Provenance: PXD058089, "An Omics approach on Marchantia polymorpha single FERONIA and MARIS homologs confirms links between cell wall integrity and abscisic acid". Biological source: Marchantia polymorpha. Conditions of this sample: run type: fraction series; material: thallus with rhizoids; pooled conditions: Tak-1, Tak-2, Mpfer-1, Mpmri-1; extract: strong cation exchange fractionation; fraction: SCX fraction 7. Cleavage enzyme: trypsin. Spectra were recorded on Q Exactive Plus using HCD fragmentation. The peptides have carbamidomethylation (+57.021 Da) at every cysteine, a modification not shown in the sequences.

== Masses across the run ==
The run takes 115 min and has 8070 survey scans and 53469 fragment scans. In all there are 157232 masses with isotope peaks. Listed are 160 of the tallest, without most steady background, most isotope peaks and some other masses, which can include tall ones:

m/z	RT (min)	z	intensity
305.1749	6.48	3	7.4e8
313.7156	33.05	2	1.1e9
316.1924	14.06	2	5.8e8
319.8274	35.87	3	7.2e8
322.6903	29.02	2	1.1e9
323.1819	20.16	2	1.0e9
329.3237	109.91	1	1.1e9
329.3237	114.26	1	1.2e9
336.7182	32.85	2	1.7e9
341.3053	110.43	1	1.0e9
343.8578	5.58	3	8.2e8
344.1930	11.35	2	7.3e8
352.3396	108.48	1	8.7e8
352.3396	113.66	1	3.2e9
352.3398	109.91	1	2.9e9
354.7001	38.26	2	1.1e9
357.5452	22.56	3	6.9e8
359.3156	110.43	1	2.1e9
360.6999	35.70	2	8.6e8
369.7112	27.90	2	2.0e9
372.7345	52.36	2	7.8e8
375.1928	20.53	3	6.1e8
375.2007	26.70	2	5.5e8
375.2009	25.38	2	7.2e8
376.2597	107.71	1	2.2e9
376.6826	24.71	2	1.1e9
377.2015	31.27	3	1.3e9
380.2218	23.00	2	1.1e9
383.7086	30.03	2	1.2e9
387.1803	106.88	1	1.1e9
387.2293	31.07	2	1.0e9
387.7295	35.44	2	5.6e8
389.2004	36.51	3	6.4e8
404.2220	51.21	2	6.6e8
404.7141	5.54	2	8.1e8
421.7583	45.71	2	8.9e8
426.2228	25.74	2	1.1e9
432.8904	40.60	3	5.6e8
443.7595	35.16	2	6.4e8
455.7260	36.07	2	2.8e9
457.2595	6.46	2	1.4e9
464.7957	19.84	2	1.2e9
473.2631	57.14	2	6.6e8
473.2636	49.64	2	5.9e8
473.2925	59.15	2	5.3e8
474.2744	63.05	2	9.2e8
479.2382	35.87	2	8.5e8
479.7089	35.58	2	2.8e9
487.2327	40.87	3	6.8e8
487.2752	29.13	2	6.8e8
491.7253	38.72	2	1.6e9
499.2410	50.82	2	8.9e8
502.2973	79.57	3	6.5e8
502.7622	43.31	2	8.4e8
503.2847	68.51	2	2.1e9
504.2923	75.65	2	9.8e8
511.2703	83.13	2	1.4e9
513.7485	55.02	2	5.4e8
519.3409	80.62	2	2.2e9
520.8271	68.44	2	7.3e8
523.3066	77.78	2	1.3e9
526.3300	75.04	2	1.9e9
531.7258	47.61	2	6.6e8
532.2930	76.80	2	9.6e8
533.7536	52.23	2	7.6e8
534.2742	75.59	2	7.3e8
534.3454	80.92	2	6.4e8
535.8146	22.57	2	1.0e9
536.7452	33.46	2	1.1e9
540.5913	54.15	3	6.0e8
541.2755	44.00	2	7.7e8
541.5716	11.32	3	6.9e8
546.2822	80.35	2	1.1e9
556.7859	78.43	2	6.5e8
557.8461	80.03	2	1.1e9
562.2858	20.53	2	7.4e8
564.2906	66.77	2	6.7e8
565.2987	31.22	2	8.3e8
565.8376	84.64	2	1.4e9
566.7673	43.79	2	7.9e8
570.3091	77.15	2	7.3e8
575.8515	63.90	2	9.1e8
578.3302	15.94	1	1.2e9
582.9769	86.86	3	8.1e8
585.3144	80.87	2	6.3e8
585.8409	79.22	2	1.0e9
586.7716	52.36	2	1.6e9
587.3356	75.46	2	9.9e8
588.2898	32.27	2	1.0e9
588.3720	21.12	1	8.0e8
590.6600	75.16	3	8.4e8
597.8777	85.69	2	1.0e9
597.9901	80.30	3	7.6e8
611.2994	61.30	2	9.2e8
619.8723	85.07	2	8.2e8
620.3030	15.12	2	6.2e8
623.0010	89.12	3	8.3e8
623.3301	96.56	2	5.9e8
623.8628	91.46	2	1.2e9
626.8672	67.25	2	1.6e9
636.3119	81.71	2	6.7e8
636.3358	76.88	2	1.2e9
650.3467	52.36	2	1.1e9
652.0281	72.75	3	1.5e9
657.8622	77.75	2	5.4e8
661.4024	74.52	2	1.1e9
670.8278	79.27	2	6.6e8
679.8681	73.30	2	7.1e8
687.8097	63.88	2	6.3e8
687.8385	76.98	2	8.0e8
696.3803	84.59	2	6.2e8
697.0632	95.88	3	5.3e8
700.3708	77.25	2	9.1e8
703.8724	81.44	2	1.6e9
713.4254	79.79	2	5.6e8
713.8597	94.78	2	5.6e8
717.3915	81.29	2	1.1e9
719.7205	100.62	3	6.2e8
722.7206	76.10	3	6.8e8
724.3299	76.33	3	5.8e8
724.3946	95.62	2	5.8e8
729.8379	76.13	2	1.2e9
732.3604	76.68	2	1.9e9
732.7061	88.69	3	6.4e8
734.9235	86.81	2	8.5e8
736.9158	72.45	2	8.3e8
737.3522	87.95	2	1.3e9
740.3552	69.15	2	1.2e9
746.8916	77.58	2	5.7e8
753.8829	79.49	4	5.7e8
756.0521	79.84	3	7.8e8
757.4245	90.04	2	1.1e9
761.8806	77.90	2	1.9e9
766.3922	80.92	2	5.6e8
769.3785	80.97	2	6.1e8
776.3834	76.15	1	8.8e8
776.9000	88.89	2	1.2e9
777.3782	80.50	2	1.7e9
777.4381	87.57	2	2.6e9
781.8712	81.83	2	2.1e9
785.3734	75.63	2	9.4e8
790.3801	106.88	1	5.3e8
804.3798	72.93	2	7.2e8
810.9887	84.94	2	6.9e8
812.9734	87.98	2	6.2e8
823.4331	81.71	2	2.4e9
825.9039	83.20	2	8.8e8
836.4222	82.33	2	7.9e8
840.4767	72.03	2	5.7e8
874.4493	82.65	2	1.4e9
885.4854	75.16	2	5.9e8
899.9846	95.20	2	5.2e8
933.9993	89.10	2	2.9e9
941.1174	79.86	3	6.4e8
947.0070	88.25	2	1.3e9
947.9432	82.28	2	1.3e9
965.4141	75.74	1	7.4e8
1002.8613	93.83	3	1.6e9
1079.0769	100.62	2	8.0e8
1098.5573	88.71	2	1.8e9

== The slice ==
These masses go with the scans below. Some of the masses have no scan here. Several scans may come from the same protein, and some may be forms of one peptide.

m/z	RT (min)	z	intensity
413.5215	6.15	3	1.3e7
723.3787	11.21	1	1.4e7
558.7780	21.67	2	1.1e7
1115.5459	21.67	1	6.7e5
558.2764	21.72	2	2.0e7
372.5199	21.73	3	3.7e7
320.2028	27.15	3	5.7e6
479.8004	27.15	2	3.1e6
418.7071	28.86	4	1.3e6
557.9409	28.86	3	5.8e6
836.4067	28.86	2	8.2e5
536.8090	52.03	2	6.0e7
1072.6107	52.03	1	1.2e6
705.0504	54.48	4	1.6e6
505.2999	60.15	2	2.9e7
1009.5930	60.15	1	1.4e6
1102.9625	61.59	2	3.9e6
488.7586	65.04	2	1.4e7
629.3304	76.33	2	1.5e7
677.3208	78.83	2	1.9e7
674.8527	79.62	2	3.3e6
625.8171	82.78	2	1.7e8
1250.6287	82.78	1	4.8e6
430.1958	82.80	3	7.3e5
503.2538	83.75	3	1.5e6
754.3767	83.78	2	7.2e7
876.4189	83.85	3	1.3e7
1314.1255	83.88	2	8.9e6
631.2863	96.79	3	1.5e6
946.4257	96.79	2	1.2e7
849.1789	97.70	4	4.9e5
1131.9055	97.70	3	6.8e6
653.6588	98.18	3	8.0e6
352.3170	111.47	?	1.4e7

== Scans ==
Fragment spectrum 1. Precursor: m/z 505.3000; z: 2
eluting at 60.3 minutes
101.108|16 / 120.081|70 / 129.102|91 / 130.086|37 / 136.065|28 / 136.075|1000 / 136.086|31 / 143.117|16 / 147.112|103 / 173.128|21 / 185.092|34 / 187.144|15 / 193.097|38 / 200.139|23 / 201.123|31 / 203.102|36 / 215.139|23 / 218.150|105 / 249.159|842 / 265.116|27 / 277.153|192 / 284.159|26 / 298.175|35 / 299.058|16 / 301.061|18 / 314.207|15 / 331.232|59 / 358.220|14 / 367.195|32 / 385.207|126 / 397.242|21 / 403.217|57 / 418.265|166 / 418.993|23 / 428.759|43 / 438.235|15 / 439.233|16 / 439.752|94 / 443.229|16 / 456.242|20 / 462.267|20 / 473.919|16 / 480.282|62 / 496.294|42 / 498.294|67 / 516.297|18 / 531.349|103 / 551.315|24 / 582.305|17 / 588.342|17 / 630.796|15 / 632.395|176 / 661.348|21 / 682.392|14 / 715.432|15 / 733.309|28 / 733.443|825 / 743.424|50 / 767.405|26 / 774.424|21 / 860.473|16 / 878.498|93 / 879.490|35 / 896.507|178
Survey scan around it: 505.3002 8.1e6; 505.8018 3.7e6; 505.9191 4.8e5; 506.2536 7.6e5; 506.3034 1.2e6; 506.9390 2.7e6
Assignment: LYTTISIAK [confident]
Source protein: Eukaryotic translation initiation factor 3 subunit L (AXG93_246s1010, A0A176WAH9)
Matched peaks:
imm(K): 101.11
y1-H2O: 129.10
y1-NH3: 130.09
imm(Y): 136.08
y1: 147.11
internal TT-H2O: 185.09
internal TI-CO: 187.14
y2-H2O: 200.14
y2-NH3: 201.12
internal TT: 203.10
internal TI: 215.14
y2: 218.15
a2: 249.16
internal YT: 265.12
b2: 277.15
y3-NH3: 314.21
y3: 331.23
y7-H2O^2+: 358.22
internal TTIS: 403.22
y4: 418.27
y8-H2O^2+: 439.75
parent-H2O^2+: 496.29
y5: 531.35
y6: 632.40
b6-H2O: 661.35
y7-H2O: 715.43
y7: 733.44
y8-H2O: 878.50
y8: 896.51

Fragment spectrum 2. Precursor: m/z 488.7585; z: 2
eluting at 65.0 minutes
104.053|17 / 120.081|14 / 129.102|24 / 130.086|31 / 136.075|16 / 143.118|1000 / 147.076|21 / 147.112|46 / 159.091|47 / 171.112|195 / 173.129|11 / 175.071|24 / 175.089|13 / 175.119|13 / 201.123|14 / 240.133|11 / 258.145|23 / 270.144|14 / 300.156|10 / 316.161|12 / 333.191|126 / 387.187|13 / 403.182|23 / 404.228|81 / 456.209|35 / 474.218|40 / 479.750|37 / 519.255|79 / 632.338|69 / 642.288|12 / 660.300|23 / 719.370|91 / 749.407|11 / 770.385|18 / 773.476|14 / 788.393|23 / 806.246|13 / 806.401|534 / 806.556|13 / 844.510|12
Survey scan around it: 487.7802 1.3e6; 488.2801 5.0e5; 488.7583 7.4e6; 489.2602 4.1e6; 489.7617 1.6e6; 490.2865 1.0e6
Assignment: GISSLDAWK [confident]
Source protein: Chalcone-flavonone isomerase family protein (AXG93_632s1010, A0A176WJY5)
Matched peaks:
y1-H2O: 129.10
y1-NH3: 130.09
a2: 143.12
internal SS-CO: 147.08
y1: 147.11
imm(W): 159.09
b2: 171.11
internal IS-CO: 173.13
internal SS: 175.07
internal IS: 201.12
b3-H2O: 240.13
b3: 258.15
internal LDA: 300.16
y2-NH3: 316.16
y2: 333.19
internal SLDA: 387.19
internal SSLD: 403.18
y3: 404.23
parent-H2O^2+: 479.75
y4: 519.26
y5: 632.34
y6: 719.37
y7-H2O: 788.39
y7: 806.40

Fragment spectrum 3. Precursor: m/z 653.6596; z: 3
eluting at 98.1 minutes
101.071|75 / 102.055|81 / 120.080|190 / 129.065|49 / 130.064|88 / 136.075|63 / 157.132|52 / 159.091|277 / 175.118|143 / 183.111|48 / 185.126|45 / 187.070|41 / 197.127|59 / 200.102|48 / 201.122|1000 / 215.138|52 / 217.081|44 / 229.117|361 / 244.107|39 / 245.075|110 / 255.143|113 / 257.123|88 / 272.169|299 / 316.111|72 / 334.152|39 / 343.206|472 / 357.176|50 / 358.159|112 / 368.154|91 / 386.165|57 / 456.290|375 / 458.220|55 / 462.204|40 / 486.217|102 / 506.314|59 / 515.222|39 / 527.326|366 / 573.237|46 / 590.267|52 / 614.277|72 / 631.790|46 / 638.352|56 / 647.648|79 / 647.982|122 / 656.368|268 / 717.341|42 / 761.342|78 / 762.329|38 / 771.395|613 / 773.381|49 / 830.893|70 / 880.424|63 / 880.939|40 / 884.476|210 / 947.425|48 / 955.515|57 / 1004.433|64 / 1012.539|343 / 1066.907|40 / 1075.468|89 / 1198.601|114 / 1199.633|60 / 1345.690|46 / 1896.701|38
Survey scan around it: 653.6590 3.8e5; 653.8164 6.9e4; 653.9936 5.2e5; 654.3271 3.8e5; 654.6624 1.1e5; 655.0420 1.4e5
Assignment: DIEGAQFWGALDEALAPR [confident]
Source protein: Chalcone-flavonone isomerase family protein (AXG93_632s1010, A0A176WJY5)
Matched peaks:
imm(Q): 101.07
imm(E): 102.06
imm(F): 120.08
internal GA: 129.07
internal AL-CO: 157.13
imm(W): 159.09
y1: 175.12
internal AL: 185.13
internal EG: 187.07
internal AQ: 200.10
a2: 201.12
internal DE-CO: 217.08
b2: 229.12
internal WG: 244.11
internal DE: 245.08
y2-NH3: 255.14
internal GAQ: 257.12
y2: 272.17
internal DEA: 316.11
internal FW: 334.15
y3: 343.21
internal GALD: 357.18
b3: 358.16
internal EGAQ: 386.17
y4: 456.29
a5: 458.22
b5: 486.22
y5: 527.33
b6: 614.28
y6-H2O: 638.35
parent-H2O^3+: 647.65
parent-NH3^3+: 647.98
y6: 656.37
b7: 761.34
y7: 771.40
y8: 884.48
b8: 947.43
y9: 955.52
b9: 1004.43
y10: 1012.54
b10: 1075.47
y11: 1198.60
y12: 1345.69

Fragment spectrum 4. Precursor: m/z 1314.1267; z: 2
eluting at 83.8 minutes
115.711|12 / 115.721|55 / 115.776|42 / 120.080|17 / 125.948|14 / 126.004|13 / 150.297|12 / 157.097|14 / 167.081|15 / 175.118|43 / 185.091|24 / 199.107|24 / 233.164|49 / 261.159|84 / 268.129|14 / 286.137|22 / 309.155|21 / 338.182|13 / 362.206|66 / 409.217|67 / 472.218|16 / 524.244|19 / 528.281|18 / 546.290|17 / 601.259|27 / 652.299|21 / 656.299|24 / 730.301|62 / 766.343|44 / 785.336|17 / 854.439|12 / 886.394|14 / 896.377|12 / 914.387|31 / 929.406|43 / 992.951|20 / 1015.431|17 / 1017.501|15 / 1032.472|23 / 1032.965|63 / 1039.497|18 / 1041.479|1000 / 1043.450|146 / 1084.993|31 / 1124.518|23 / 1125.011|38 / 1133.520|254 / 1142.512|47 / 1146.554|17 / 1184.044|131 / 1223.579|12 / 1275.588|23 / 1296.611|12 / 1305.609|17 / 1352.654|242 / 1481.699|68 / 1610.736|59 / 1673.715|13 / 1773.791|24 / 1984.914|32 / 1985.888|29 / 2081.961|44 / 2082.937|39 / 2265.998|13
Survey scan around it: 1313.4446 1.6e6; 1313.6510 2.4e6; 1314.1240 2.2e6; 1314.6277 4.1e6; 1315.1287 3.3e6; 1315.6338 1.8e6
Assignment: FITPSPPNYEEPLVNYNQDAYR [confident]
Source protein: Eukaryotic translation initiation factor 3 subunit L (AXG93_246s1010, A0A176WAH9)
Matched peaks:
imm(F): 120.08
internal PS-CO: 157.10
internal PS-H2O: 167.08
y1: 175.12
internal PS: 185.09
internal TP: 199.11
a2: 233.16
b2: 261.16
internal TPS-H2O: 268.13
internal TPS: 286.14
internal PPN: 309.16
y2: 338.18
b3: 362.21
y3: 409.22
internal PPNY: 472.22
y4: 524.24
b5-H2O: 528.28
b5: 546.29
internal PPNYE: 601.26
y5: 652.30
internal PSPPNY: 656.30
internal PPNYEE: 730.30
y6: 766.34
b8: 854.44
y7: 929.41
y16^2+: 992.95
b9: 1017.50
y17-H2O^2+: 1032.47
y17-NH3^2+: 1032.97
y17^2+: 1041.48
y8: 1043.45
y18^2+: 1084.99
y9-H2O: 1124.52
y19-NH3^2+: 1125.01
y19^2+: 1133.52
y9: 1142.51
y20^2+: 1184.04
b11: 1275.59
parent-NH3^2+: 1305.61
y11: 1352.65
y12: 1481.70
y13: 1610.74
y14: 1773.79
y17: 2081.96

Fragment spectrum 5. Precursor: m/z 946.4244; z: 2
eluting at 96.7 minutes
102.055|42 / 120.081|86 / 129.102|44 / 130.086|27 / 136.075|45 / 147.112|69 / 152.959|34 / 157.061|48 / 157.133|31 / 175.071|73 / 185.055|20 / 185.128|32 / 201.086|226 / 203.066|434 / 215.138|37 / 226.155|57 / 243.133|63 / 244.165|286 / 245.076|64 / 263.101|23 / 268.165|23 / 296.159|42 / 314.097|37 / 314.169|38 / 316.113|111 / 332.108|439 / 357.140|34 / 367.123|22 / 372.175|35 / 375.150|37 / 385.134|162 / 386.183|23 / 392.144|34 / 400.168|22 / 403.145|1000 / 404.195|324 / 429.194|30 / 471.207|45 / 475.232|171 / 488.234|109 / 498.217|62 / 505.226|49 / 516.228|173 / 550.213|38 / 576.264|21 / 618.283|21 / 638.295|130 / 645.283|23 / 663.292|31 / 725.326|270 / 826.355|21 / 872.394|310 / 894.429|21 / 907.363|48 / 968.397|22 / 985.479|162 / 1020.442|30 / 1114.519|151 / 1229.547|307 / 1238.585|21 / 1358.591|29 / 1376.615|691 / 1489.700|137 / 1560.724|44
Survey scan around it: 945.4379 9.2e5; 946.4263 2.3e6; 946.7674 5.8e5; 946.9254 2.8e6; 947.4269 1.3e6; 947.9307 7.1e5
Assignment: SDEAIFDELFSYACPK [confident]
Source protein: Eukaryotic translation initiation factor 3 subunit L (AXG93_246s1010, A0A176WAH9)
Matched peaks:
imm(E): 102.06
imm(F): 120.08
y1-H2O: 129.10
y1-NH3: 130.09
imm(Y): 136.08
y1: 147.11
internal AI-CO: 157.13
a2: 175.07
b2-H2O: 185.06
internal AI: 185.13
internal EA: 201.09
b2: 203.07
internal EL-CO: 215.14
y2-H2O: 226.16
internal EL: 243.13
y2: 244.17
internal DE: 245.08
internal FD: 263.10
internal EAI-H2O: 296.16
b3-H2O: 314.10
internal EAI: 314.17
internal DEA: 316.11
b3: 332.11
a4: 375.15
b4-H2O: 385.13
y3-H2O: 386.18
internal FDE: 392.14
b4: 403.15
y3: 404.20
internal DEAI: 429.19
y4: 475.23
a5: 488.23
b5-H2O: 498.22
internal IFDE: 505.23
b5: 516.23
y5: 638.30
b6-H2O: 645.28
b6: 663.29
y6: 725.33
y7: 872.39
b8: 907.36
y8: 985.48
b9: 1020.44
y9: 1114.52
y10: 1229.55
y11: 1376.62
y12: 1489.70
y13: 1560.72

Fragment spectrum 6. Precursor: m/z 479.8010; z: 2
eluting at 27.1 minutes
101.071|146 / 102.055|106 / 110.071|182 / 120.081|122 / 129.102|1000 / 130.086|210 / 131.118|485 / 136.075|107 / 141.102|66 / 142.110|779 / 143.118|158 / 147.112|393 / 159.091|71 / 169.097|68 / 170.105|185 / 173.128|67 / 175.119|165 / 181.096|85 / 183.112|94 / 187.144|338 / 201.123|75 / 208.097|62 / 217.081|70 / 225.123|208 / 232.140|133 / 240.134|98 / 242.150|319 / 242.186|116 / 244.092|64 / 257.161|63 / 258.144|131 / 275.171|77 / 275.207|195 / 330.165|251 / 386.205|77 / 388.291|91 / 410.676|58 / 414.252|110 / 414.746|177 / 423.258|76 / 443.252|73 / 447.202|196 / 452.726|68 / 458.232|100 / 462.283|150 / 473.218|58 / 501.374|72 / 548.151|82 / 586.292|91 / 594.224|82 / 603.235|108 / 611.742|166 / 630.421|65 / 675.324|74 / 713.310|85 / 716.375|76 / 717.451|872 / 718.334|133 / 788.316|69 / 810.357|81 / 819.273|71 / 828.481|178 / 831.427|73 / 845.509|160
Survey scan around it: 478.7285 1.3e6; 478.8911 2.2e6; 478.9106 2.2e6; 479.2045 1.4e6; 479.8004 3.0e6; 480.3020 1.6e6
Assignment: LQSELLKK [confident]
Source protein: 50S ribosomal protein 5, chloroplastic (AXG93_1952s1150, A0A176WLM1)
Matched peaks:
imm(Q): 101.07
imm(E): 102.06
y1-H2O: 129.10
y1-NH3: 130.09
y1: 147.11
b2-NH3: 225.12
b2: 242.15
y2: 275.21
internal SEL: 330.17
y3: 388.29
y7-H2O^2+: 414.25
y7-NH3^2+: 414.75
y7^2+: 423.26
internal SELL: 443.25
y4: 501.37
y5: 630.42
y6: 717.45
y7-NH3: 828.48
y7: 845.51

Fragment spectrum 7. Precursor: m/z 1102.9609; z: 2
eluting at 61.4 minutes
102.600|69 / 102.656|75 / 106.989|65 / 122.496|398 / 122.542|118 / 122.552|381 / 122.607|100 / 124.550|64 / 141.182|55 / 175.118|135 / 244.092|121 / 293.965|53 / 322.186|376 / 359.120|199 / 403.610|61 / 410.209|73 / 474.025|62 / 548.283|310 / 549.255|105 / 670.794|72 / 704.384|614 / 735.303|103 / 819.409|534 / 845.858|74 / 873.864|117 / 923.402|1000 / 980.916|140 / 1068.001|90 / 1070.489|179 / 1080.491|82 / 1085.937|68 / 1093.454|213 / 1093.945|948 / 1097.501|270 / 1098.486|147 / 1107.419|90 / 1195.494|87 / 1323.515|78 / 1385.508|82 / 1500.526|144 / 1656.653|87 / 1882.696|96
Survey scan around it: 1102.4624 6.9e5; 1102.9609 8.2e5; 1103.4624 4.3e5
Assignment: NEDVGGYEQDYDDRPEFR with an M+1 precursor [confident]
Source protein: Eukaryotic translation initiation factor 3 subunit L (AXG93_246s1010, A0A176WAH9)
Matched peaks:
y1: 175.12
b2: 244.09
y2: 322.19
b3: 359.12
y4: 548.28
y10^2+: 670.79
y5: 704.38
y6: 819.41
y14^2+: 873.86
y15^2+: 923.40
y16^2+: 980.92
parent-H2O^2+: 1093.45
parent-NH3^2+: 1093.95
y8: 1097.50
b10: 1107.42
y9-NH3: 1195.49
b12: 1385.51
b13: 1500.53

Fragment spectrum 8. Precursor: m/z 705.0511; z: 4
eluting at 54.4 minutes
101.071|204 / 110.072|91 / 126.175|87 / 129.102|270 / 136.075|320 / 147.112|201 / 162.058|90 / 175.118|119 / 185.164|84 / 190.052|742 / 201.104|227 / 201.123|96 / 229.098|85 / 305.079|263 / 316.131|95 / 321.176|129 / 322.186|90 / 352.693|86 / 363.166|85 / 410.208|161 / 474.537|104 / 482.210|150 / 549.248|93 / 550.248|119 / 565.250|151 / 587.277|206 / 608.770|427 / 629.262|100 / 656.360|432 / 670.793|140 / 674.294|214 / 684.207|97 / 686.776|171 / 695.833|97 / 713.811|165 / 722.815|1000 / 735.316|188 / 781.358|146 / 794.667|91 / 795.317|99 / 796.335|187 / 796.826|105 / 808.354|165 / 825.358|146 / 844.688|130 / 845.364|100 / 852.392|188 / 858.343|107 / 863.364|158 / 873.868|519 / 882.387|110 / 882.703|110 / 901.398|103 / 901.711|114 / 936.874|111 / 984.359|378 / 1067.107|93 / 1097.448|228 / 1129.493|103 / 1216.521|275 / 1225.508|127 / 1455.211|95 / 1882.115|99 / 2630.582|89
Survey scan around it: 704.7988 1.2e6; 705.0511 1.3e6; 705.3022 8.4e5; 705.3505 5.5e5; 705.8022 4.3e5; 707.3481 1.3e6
Assignment: GGGGGGGGRNEDVGGYEQDYDDRPEFR with an M+1 precursor [likely] / GGGGGGGGRN(+0.98)EDVGGYEQDYDDRPEFR [unlikely]
Deamidation and a 13C precursor both add about 1 Da.
Source protein: Eukaryotic translation initiation factor 3 subunit L (AXG93_246s1010, A0A176WAH9)
Matched peaks (top candidate):
imm(Q): 101.07
imm(Y): 136.08
y1: 175.12
y2: 322.19
y5^2+: 352.69
y6^2+: 410.21
y8^2+: 549.25
y10^2+: 670.79
b16^2+: 674.29
y11^2+: 735.32
y21^3+: 825.36
y13^2+: 845.36
y23^3+: 863.36
y14^2+: 873.87
y24^3+: 882.39
y25^3+: 901.40

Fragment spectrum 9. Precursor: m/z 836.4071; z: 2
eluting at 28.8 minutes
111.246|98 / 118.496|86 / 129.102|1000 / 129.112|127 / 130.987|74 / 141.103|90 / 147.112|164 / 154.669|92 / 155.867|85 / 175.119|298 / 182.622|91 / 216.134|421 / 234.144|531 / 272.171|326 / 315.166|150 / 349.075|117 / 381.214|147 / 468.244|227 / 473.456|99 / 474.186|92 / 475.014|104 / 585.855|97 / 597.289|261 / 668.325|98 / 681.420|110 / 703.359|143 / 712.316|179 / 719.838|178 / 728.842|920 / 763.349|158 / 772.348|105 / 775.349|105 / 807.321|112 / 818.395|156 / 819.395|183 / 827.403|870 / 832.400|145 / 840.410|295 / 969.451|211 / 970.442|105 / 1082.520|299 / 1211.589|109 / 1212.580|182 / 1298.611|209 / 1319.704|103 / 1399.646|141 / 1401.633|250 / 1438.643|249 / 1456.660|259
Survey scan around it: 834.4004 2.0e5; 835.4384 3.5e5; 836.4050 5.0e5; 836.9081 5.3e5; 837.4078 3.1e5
Assignment: SKGTSELEKDESFSK [confident]
Source protein: Chalcone-flavonone isomerase family protein (AXG93_632s1010, A0A176WJY5)
Matched peaks:
y1-H2O: 129.10
y1: 147.11
b2: 216.13
y2: 234.14
y3: 381.21
y4: 468.24
y5: 597.29
b7: 703.36
y6: 712.32
b13^2+: 719.84
y13^2+: 728.84
b14^2+: 763.35
parent-H2O^2+: 827.40
b8: 832.40
y7: 840.41
y8: 969.45
y9: 1082.52
y10: 1211.59
y11: 1298.61
y12: 1399.65
b13: 1438.64
y13: 1456.66

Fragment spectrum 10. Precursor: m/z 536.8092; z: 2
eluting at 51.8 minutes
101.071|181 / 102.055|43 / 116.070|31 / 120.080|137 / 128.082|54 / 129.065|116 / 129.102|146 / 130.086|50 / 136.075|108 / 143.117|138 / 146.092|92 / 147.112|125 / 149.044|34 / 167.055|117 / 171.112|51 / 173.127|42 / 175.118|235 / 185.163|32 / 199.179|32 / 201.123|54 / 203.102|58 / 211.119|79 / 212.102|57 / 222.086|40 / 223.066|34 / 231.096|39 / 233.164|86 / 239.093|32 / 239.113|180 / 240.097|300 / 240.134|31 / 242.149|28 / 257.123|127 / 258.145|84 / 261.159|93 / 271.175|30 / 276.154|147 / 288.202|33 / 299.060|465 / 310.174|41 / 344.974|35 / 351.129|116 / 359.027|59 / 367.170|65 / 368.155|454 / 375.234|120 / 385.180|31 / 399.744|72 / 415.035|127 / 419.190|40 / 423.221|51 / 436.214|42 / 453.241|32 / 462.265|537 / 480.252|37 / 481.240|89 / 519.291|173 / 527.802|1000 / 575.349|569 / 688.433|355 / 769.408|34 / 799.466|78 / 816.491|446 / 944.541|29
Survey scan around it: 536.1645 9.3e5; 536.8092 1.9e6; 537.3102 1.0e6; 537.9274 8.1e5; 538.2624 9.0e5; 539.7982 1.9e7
Assignment: QQQLLSSIR [confident]
Source protein: Eukaryotic translation initiation factor 3 subunit L (AXG93_246s1010, A0A176WAH9)
Matched peaks:
a1: 101.07
internal LS-CO: 173.13
y1: 175.12
internal LS: 201.12
b2-H2O: 239.11
b2-NH3: 240.10
internal QL: 242.15
b2: 257.12
y2-NH3: 271.18
y2: 288.20
b3-H2O: 367.17
b3-NH3: 368.16
y3: 375.23
b3: 385.18
y7-H2O^2+: 399.74
y4: 462.27
b4-H2O: 480.25
b4-NH3: 481.24
parent-H2O^2+: 527.80
y5: 575.35
y6: 688.43
y7-NH3: 799.47
y7: 816.49
y8: 944.54

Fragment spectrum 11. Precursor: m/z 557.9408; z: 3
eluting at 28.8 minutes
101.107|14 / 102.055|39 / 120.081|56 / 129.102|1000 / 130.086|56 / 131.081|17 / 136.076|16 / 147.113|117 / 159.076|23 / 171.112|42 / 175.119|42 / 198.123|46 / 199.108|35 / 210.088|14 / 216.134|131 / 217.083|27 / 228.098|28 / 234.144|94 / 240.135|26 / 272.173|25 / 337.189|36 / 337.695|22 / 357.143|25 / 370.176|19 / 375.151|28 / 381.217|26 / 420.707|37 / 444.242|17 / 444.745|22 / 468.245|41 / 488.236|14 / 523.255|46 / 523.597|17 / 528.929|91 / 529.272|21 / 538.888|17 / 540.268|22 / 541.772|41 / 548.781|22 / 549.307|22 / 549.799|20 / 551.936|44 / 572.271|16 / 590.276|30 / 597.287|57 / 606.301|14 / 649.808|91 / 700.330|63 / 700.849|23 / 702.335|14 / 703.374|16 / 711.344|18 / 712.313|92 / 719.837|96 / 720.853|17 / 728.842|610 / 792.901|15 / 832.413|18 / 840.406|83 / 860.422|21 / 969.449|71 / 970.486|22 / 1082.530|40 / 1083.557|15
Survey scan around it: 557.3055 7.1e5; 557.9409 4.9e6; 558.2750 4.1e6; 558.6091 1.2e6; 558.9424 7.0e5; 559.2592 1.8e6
Same neutral mass as scan 9, at another charge and at about the same time. Recurring here: that scan's y3, y4, y5, y6, y7, y8, y9 and y13^2+.
Assignment: SKGTSELEKDESFSK [confident]
Source protein: Chalcone-flavonone isomerase family protein (AXG93_632s1010, A0A176WJY5)
Matched peaks:
imm(K): 101.11
imm(E): 102.06
imm(F): 120.08
y1-H2O: 129.10
y1-NH3: 130.09
internal GT-CO: 131.08
y1: 147.11
internal GT: 159.08
b2-H2O: 198.12
b2-NH3: 199.11
b2: 216.13
internal SE: 217.08
y2: 234.14
internal GTSE: 375.15
y3: 381.22
y7^2+: 420.71
y4: 468.25
y14^3+: 528.93
y9^2+: 541.77
parent-H2O^3+: 551.94
b6-H2O: 572.27
b6: 590.28
y5: 597.29
y11^2+: 649.81
y12^2+: 700.33
y6: 712.31
b13^2+: 719.84
y13^2+: 728.84
b8: 832.41
y7: 840.41
y8: 969.45
y9: 1082.53

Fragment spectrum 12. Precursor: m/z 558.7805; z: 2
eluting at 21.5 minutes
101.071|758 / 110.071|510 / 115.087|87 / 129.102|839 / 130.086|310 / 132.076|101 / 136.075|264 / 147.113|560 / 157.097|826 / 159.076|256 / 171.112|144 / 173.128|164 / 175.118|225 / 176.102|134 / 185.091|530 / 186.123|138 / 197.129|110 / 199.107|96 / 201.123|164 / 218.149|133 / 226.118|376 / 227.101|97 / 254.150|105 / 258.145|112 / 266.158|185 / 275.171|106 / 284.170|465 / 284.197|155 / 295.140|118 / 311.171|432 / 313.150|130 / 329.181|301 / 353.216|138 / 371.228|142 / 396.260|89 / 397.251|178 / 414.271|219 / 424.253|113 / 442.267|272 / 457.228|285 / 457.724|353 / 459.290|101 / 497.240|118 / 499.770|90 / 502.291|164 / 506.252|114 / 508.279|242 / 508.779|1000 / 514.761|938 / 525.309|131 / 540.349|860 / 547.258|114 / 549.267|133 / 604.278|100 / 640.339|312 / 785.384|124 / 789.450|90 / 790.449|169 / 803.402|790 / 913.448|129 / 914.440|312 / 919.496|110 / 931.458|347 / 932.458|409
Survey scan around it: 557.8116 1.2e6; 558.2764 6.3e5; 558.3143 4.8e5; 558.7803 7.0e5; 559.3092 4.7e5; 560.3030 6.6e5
Assignment: SPQYDQIHK with an M+1 precursor [confident]
Source protein: Eukaryotic translation initiation factor 3 subunit L (AXG93_246s1010, A0A176WAH9)
Matched peaks:
imm(Q): 101.07
imm(H): 110.07
y1-H2O: 129.10
y1-NH3: 130.09
imm(Y): 136.08
y1: 147.11
a2: 157.10
b2: 185.09
internal PQ: 226.12
y2-H2O: 266.16
y2: 284.17
b3-H2O: 295.14
b3: 313.15
y3: 397.25
y7-H2O^2+: 457.23
y7-NH3^2+: 457.72
y8-NH3^2+: 506.25
y8^2+: 514.76
y4: 525.31
parent-H2O^2+: 549.27
y5: 640.34
y6-H2O: 785.38
y6: 803.40
y7-H2O: 913.45
y7-NH3: 914.44
y7: 931.46
y7 isotope: 932.46

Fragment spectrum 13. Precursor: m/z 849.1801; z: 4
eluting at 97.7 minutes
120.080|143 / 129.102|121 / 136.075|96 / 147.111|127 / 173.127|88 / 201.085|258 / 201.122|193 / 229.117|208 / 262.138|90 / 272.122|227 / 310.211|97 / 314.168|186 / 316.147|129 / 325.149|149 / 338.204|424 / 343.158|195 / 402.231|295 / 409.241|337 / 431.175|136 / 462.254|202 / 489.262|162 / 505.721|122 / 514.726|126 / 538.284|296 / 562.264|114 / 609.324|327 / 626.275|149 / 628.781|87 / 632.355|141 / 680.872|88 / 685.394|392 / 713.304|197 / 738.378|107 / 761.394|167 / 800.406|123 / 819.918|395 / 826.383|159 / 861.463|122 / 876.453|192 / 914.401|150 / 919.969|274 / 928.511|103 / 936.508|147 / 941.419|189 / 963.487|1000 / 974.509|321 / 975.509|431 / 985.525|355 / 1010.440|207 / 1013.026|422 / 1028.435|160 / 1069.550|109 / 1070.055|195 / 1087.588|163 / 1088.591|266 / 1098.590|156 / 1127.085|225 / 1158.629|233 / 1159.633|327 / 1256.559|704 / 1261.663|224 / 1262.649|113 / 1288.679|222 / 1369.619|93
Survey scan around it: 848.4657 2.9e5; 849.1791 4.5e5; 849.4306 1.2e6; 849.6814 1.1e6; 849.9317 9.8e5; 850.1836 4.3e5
Assignment: SPSAPDASIDSLDLVSSLYDVYLGKDPVSPSAK [probable]
Source protein: Chalcone-flavonone isomerase family protein (AXG93_632s1010, A0A176WJY5)
Matched peaks:
y1-H2O: 129.10
imm(Y): 136.08
y1: 147.11
y2-NH3: 201.12
internal ID: 229.12
b3: 272.12
internal SID: 316.15
b4-H2O: 325.15
b4: 343.16
y4: 402.23
internal DSLD: 431.18
y5: 489.26
b7: 626.28
y13^2+: 680.87
y7: 685.39
b8: 713.30
y14^2+: 738.38
y8: 800.41
y15^2+: 819.92
b9: 826.38
y16^2+: 876.45
y17^2+: 919.97
y9: 928.51
b10: 941.42
y18^2+: 963.49
y10: 985.53
b11-H2O: 1010.44
y19^2+: 1013.03
b11: 1028.44
y20^2+: 1069.55
y20^2+ isotope: 1070.06
y11: 1098.59
y21^2+: 1127.09
b13: 1256.56
y12: 1261.66
b14: 1369.62

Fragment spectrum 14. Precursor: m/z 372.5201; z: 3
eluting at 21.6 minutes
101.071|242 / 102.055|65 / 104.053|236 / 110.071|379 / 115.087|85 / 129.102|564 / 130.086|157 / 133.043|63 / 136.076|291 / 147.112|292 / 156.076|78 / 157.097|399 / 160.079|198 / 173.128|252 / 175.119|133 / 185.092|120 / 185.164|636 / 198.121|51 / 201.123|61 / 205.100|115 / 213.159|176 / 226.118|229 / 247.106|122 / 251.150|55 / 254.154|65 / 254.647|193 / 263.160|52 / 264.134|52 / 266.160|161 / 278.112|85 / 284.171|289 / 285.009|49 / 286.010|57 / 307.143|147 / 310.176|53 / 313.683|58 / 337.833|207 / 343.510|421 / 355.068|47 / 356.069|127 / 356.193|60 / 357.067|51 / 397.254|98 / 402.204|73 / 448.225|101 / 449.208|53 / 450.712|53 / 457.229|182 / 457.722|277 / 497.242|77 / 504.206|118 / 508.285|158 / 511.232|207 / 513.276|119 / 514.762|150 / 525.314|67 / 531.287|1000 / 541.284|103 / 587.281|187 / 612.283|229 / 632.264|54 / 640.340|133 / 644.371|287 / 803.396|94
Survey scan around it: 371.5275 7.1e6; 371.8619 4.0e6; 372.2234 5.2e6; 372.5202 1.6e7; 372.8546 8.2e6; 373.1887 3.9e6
Assignment: SPQYDQIHK [confident]
Source protein: Eukaryotic translation initiation factor 3 subunit L (AXG93_246s1010, A0A176WAH9)
Matched peaks:
imm(Q): 101.07
imm(H): 110.07
y1-H2O: 129.10
y1-NH3: 130.09
imm(Y): 136.08
y1: 147.11
a2: 157.10
b2: 185.09
y4-NH3^2+: 254.65
y4^2+: 263.16
y2-H2O: 266.16
y2: 284.17
y8^3+: 343.51
y3: 397.25
y6^2+: 402.20
y7-H2O^2+: 457.23
y7-NH3^2+: 457.72
internal PQYD: 504.21
y4-NH3: 508.29
y8^2+: 514.76
y4: 525.31
internal PQYDQ: 632.26
y5: 640.34
y6: 803.40

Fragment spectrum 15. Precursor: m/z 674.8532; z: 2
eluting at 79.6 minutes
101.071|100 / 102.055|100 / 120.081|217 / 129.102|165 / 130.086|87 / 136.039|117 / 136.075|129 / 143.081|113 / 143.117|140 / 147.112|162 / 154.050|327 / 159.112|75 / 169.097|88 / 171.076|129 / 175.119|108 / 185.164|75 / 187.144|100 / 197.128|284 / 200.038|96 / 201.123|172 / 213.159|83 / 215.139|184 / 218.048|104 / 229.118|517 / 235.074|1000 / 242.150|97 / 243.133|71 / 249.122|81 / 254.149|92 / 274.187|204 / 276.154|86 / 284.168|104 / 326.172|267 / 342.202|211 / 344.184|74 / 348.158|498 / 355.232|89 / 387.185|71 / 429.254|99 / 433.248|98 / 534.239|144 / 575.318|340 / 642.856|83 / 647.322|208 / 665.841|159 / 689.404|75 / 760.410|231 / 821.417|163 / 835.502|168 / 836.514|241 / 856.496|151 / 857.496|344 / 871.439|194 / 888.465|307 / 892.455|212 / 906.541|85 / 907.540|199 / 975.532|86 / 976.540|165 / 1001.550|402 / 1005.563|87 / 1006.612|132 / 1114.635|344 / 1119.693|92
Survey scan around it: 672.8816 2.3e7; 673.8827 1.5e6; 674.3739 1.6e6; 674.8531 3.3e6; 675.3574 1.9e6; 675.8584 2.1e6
Assignment: SM(+15.99)IIQILEEEK [confident]
Source protein: Eukaryotic translation initiation factor 3 subunit L (AXG93_246s1010, A0A176WAH9)
Matched peaks:
imm(Q): 101.07
imm(E): 102.06
y1-H2O: 129.10
y1-NH3: 130.09
y1: 147.11
b2-CH4SO: 171.08
b2: 235.07
y2: 276.15
b3: 348.16
internal IIQ: 355.23
y3-H2O: 387.19
y4: 534.24
parent-CH4SO^2+: 642.86
y5: 647.32
parent-H2O^2+: 665.84
y6: 760.41
y7-NH3: 871.44
y7: 888.47
y8: 1001.55
y9: 1114.64

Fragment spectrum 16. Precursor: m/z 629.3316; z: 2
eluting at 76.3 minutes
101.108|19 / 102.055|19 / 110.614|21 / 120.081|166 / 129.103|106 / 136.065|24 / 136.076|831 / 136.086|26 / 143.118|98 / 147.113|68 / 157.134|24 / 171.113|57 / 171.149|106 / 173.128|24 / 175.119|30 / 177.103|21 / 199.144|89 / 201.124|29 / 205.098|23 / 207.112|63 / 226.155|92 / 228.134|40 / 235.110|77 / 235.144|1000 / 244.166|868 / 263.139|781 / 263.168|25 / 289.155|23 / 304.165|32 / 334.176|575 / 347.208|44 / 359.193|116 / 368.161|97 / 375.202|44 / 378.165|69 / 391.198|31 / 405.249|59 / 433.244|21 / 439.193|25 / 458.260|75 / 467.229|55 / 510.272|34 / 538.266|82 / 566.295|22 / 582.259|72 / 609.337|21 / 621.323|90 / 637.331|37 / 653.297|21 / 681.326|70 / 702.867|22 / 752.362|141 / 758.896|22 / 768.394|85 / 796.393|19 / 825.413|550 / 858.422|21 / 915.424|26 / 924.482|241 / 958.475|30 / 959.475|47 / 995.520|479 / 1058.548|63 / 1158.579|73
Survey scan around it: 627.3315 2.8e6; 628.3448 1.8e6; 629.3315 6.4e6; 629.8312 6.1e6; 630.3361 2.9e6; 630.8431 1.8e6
Assignment: VYAVGFYVDPK [confident]
Source protein: Chalcone-flavonone isomerase family protein (AXG93_632s1010, A0A176WJY5)
Matched peaks:
imm(K): 101.11
imm(F): 120.08
y1-H2O: 129.10
imm(Y): 136.08
internal AV-CO: 143.12
y1: 147.11
internal AV: 171.11
internal GF-CO: 177.10
internal GF: 205.10
y2-H2O: 226.16
internal AVG: 228.13
a2: 235.14
y2: 244.17
b2: 263.14
internal VGF: 304.17
b3: 334.18
y3: 359.19
internal GFY: 368.16
internal AVGF: 375.20
internal YVD: 378.17
internal YAVG: 391.20
a4: 405.25
b4: 433.24
y4: 458.26
internal VGFY: 467.23
a6: 609.34
y5: 621.32
b6: 637.33
y6: 768.39
y7: 825.41
y8: 924.48
y9: 995.52
y10: 1158.58

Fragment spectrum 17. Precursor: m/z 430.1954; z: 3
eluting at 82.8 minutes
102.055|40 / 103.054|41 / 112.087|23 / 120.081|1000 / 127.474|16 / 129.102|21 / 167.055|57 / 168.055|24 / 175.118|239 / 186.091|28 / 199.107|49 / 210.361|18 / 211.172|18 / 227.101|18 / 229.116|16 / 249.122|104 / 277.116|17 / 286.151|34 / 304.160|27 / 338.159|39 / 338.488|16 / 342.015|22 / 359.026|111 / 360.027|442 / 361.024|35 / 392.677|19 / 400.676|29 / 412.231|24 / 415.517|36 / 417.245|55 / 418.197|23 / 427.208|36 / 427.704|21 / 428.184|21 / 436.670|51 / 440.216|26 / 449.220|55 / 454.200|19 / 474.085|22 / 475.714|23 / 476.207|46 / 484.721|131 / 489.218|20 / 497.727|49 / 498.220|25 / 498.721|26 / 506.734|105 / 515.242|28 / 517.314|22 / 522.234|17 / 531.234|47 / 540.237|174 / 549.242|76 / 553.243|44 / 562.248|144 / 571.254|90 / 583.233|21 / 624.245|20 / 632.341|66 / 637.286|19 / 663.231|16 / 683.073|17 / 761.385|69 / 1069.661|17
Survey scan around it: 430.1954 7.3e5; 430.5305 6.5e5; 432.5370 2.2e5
Assignment: FEDIITDLER + a calcium ion in place of two protons (+37.947 Da) (site open) [probable]
Source protein: Eukaryotic translation initiation factor 3 subunit L (AXG93_246s1010, A0A176WAH9)
Matched peaks:
imm(E): 102.06
imm(R-NH3): 112.09
imm(F): 120.08
y1: 175.12
internal DI: 229.12
a2: 249.12
b2: 277.12
y2-H2O: 286.15
y2: 304.16
y8^3+: 338.16
y6^2+: 392.68
y3: 417.25
y7-H2O^2+: 440.22
y7^2+: 449.22
y8-H2O^2+: 497.73
y8-NH3^2+: 498.22
y8-NH3^2+ isotope: 498.72
y8^2+: 506.73
y9-H2O^2+: 562.25
y9^2+: 571.25

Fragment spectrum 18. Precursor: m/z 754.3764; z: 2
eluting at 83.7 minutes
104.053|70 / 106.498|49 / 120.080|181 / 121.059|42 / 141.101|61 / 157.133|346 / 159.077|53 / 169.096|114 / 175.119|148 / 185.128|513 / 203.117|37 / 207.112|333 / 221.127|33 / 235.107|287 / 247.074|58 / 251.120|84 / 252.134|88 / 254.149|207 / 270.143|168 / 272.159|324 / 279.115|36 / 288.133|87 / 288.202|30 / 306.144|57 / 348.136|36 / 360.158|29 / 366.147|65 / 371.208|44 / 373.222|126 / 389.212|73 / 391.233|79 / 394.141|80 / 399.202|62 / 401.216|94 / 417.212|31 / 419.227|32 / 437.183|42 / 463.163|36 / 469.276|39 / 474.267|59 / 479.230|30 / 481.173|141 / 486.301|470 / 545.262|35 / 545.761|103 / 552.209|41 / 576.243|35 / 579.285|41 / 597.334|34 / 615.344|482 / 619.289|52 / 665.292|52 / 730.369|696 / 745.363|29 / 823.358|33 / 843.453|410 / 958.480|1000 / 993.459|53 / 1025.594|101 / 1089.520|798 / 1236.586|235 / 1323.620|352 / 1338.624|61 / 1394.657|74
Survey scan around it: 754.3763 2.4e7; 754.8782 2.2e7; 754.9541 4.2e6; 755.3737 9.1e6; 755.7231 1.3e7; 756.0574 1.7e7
Assignment: LASFMDIDEPTLR [confident]
Source protein: Eukaryotic translation initiation factor 3 subunit L (AXG93_246s1010, A0A176WAH9)
Matched peaks:
imm(M): 104.05
imm(F): 120.08
a2: 157.13
internal AS: 159.08
y1: 175.12
b2: 185.13
internal SF-CO: 207.11
internal SF: 235.11
internal MD: 247.07
internal FM-CO: 251.12
b3-H2O: 254.15
b3: 272.16
internal FM: 279.12
internal ASF-H2O: 288.13
y2: 288.20
internal ASF: 306.14
internal SFM-H2O: 348.14
internal MDI: 360.16
internal SFM: 366.15
a4: 391.23
internal FMD: 394.14
b4-H2O: 401.22
b4: 419.23
internal ASFM: 437.18
y4-NH3: 469.28
internal SFMD: 481.17
y4: 486.30
y9^2+: 545.26
y5-H2O: 597.33
y5: 615.34
b6: 665.29
y6: 730.37
parent-H2O^2+: 745.36
y7: 843.45
y8: 958.48
y9: 1089.52
y10: 1236.59
y11: 1323.62
y12: 1394.66

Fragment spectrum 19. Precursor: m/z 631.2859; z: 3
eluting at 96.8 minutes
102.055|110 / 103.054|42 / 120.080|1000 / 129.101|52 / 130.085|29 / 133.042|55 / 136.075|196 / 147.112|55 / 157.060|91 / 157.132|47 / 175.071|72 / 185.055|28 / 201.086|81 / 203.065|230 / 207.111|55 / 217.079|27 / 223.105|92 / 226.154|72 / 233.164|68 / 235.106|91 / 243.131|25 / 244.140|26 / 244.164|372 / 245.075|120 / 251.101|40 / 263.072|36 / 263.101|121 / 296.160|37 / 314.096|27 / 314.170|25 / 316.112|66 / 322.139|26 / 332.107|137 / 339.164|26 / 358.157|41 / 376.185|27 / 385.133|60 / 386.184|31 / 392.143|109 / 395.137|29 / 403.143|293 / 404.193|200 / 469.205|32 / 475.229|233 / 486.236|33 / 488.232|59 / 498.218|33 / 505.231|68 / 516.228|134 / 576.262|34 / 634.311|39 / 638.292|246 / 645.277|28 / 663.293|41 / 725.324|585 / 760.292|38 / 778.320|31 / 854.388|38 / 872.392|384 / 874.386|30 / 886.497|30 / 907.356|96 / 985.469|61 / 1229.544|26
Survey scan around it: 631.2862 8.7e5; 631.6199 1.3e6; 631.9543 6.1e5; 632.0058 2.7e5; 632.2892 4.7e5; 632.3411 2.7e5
Same neutral mass as scan 5, at another charge and at about the same time. Recurring here: that scan's y2, y3, y4, y5, y6, y7, y8 and y10.
Assignment: SDEAIFDELFSYACPK [confident]
Source protein: Eukaryotic translation initiation factor 3 subunit L (AXG93_246s1010, A0A176WAH9)
Matched peaks:
imm(E): 102.06
imm(F): 120.08
y1-H2O: 129.10
y1-NH3: 130.09
imm(C(cam)): 133.04
imm(Y): 136.08
y1: 147.11
a2: 175.07
b2-H2O: 185.06
internal EA: 201.09
b2: 203.07
internal FS-CO: 207.11
internal DE-CO: 217.08
internal SY-CO: 223.11
y2-H2O: 226.15
internal FS: 235.11
internal EL: 243.13
y2: 244.16
internal DE: 245.08
internal SY: 251.10
internal FD: 263.10
internal EAI-H2O: 296.16
b3-H2O: 314.10
internal EAI: 314.17
internal DEA: 316.11
internal SYA: 322.14
b3: 332.11
internal DEL: 358.16
internal IFD: 376.19
b4-H2O: 385.13
y3-H2O: 386.18
internal FDE: 392.14
internal YAC: 395.14
b4: 403.14
y3: 404.19
internal FSYA: 469.21
y4: 475.23
a5: 488.23
b5-H2O: 498.22
b5: 516.23
y5: 638.29
b6: 663.29
y6: 725.32
b7: 778.32
y7-H2O: 854.39
y7: 872.39
b8: 907.36
y8: 985.47
y10: 1229.54

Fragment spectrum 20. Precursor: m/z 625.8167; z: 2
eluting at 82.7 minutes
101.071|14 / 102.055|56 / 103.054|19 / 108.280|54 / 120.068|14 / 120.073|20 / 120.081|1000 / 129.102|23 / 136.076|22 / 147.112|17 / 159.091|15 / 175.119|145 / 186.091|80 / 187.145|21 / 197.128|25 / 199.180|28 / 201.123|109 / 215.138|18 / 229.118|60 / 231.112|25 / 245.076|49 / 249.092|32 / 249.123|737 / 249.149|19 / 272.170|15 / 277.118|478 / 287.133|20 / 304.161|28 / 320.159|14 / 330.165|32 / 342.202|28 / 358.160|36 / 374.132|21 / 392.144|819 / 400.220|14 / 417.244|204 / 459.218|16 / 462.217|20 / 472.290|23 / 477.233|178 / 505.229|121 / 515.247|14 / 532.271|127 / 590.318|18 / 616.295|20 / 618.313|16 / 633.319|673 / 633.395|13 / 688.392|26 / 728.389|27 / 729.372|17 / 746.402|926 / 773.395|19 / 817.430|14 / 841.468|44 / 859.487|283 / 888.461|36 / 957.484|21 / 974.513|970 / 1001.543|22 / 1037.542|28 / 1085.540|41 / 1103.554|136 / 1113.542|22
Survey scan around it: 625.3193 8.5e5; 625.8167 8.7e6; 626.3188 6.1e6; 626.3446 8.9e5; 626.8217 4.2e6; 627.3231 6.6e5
Compared with scan 17, this peptide measures about 37.95 Da lighter. Shared peaks include scan 17's b2, y1, y2 and y3.
Assignment: FEDIITDLER [confident]
Source protein: Eukaryotic translation initiation factor 3 subunit L (AXG93_246s1010, A0A176WAH9)
Matched peaks:
imm(E): 102.06
imm(F): 120.08
y1: 175.12
internal IT-CO: 187.15
internal IT-H2O: 197.13
internal DI-CO: 201.12
internal IT: 215.14
internal DI: 229.12
internal ED: 245.08
a2: 249.12
b2: 277.12
y2-NH3: 287.13
y2: 304.16
internal ITD: 330.17
internal DII: 342.20
internal EDI: 358.16
b3-H2O: 374.13
b3: 392.14
y3-NH3: 400.22
y3: 417.24
a4: 477.23
b4: 505.23
y4-NH3: 515.25
y4: 532.27
a5: 590.32
y5-NH3: 616.30
b5: 618.31
y5: 633.32
y6-H2O: 728.39
y6-NH3: 729.37
y6: 746.40
y7-H2O: 841.47
y7: 859.49
y8-NH3: 957.48
y8: 974.51
y9-H2O: 1085.54
y9: 1103.55

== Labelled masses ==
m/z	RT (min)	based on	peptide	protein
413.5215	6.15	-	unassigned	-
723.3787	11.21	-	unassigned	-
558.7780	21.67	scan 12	SPQYDQIHK with an M+1 precursor	Eukaryotic translation initiation factor 3 subunit L (A0A176WAH9)
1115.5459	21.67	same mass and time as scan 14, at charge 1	SPQYDQIHK	Eukaryotic translation initiation factor 3 subunit L (A0A176WAH9)
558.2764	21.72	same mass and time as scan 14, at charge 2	SPQYDQIHK	Eukaryotic translation initiation factor 3 subunit L (A0A176WAH9)
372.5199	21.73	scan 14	SPQYDQIHK	Eukaryotic translation initiation factor 3 subunit L (A0A176WAH9)
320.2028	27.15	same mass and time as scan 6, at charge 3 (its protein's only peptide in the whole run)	LQSELLKK	50S ribosomal protein 5, chloroplastic (A0A176WLM1) (rests on one peptide)
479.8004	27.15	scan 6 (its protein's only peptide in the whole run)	LQSELLKK	50S ribosomal protein 5, chloroplastic (A0A176WLM1) (rests on one peptide)
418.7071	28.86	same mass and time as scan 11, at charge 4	SKGTSELEKDESFSK	Chalcone-flavonone isomerase family protein (A0A176WJY5)
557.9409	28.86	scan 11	SKGTSELEKDESFSK	Chalcone-flavonone isomerase family protein (A0A176WJY5)
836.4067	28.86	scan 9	SKGTSELEKDESFSK	Chalcone-flavonone isomerase family protein (A0A176WJY5)
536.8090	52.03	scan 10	QQQLLSSIR	Eukaryotic translation initiation factor 3 subunit L (A0A176WAH9)
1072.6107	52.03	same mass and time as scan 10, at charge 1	QQQLLSSIR	Eukaryotic translation initiation factor 3 subunit L (A0A176WAH9)
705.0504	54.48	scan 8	GGGGGGGGRNEDVGGYEQDYDDRPEFR with an M+1 precursor (uncertain)	Eukaryotic translation initiation factor 3 subunit L (A0A176WAH9)
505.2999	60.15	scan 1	LYTTISIAK	Eukaryotic translation initiation factor 3 subunit L (A0A176WAH9)
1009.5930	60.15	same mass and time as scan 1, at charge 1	LYTTISIAK	Eukaryotic translation initiation factor 3 subunit L (A0A176WAH9)
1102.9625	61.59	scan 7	NEDVGGYEQDYDDRPEFR with an M+1 precursor	Eukaryotic translation initiation factor 3 subunit L (A0A176WAH9)
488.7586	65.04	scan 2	GISSLDAWK	Chalcone-flavonone isomerase family protein (A0A176WJY5)
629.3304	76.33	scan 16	VYAVGFYVDPK	Chalcone-flavonone isomerase family protein (A0A176WJY5)
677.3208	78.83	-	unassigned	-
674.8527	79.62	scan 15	SM(+15.99)IIQILEEEK	Eukaryotic translation initiation factor 3 subunit L (A0A176WAH9)
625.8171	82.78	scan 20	FEDIITDLER	Eukaryotic translation initiation factor 3 subunit L (A0A176WAH9)
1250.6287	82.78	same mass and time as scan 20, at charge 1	FEDIITDLER	Eukaryotic translation initiation factor 3 subunit L (A0A176WAH9)
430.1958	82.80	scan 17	FEDIITDLER + a calcium ion in place of two protons (+37.947 Da) (site open)	Eukaryotic translation initiation factor 3 subunit L (A0A176WAH9)
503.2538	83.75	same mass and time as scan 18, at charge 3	LASFMDIDEPTLR	Eukaryotic translation initiation factor 3 subunit L (A0A176WAH9)
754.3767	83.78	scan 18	LASFMDIDEPTLR	Eukaryotic translation initiation factor 3 subunit L (A0A176WAH9)
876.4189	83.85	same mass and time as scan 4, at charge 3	FITPSPPNYEEPLVNYNQDAYR	Eukaryotic translation initiation factor 3 subunit L (A0A176WAH9)
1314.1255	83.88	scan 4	FITPSPPNYEEPLVNYNQDAYR	Eukaryotic translation initiation factor 3 subunit L (A0A176WAH9)
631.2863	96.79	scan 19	SDEAIFDELFSYACPK	Eukaryotic translation initiation factor 3 subunit L (A0A176WAH9)
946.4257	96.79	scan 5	SDEAIFDELFSYACPK	Eukaryotic translation initiation factor 3 subunit L (A0A176WAH9)
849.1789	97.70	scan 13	SPSAPDASIDSLDLVSSLYDVYLGKDPVSPSAK	Chalcone-flavonone isomerase family protein (A0A176WJY5)
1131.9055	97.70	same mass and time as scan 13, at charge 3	SPSAPDASIDSLDLVSSLYDVYLGKDPVSPSAK	Chalcone-flavonone isomerase family protein (A0A176WJY5)
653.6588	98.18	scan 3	DIEGAQFWGALDEALAPR	Chalcone-flavonone isomerase family protein (A0A176WJY5)
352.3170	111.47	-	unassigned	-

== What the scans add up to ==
- Scans 1, 4, 5, 7, 8, 10, 12, 14, 15, 17, 18, 19 and 20: 10 peptides of Eukaryotic translation initiation factor 3 subunit L (AXG93_246s1010, A0A176WAH9). These scans cover residues 46-72, 257-267, 375-383, 427-464, 476-484, 489-510 and 566-575 of its 579 residues.
- Scans 2, 3, 9, 11, 13 and 16: 5 peptides of Chalcone-flavonone isomerase family protein (AXG93_632s1010, A0A176WJY5). These scans cover residues 131-165, 183-200 and 252-284 of its 314 residues.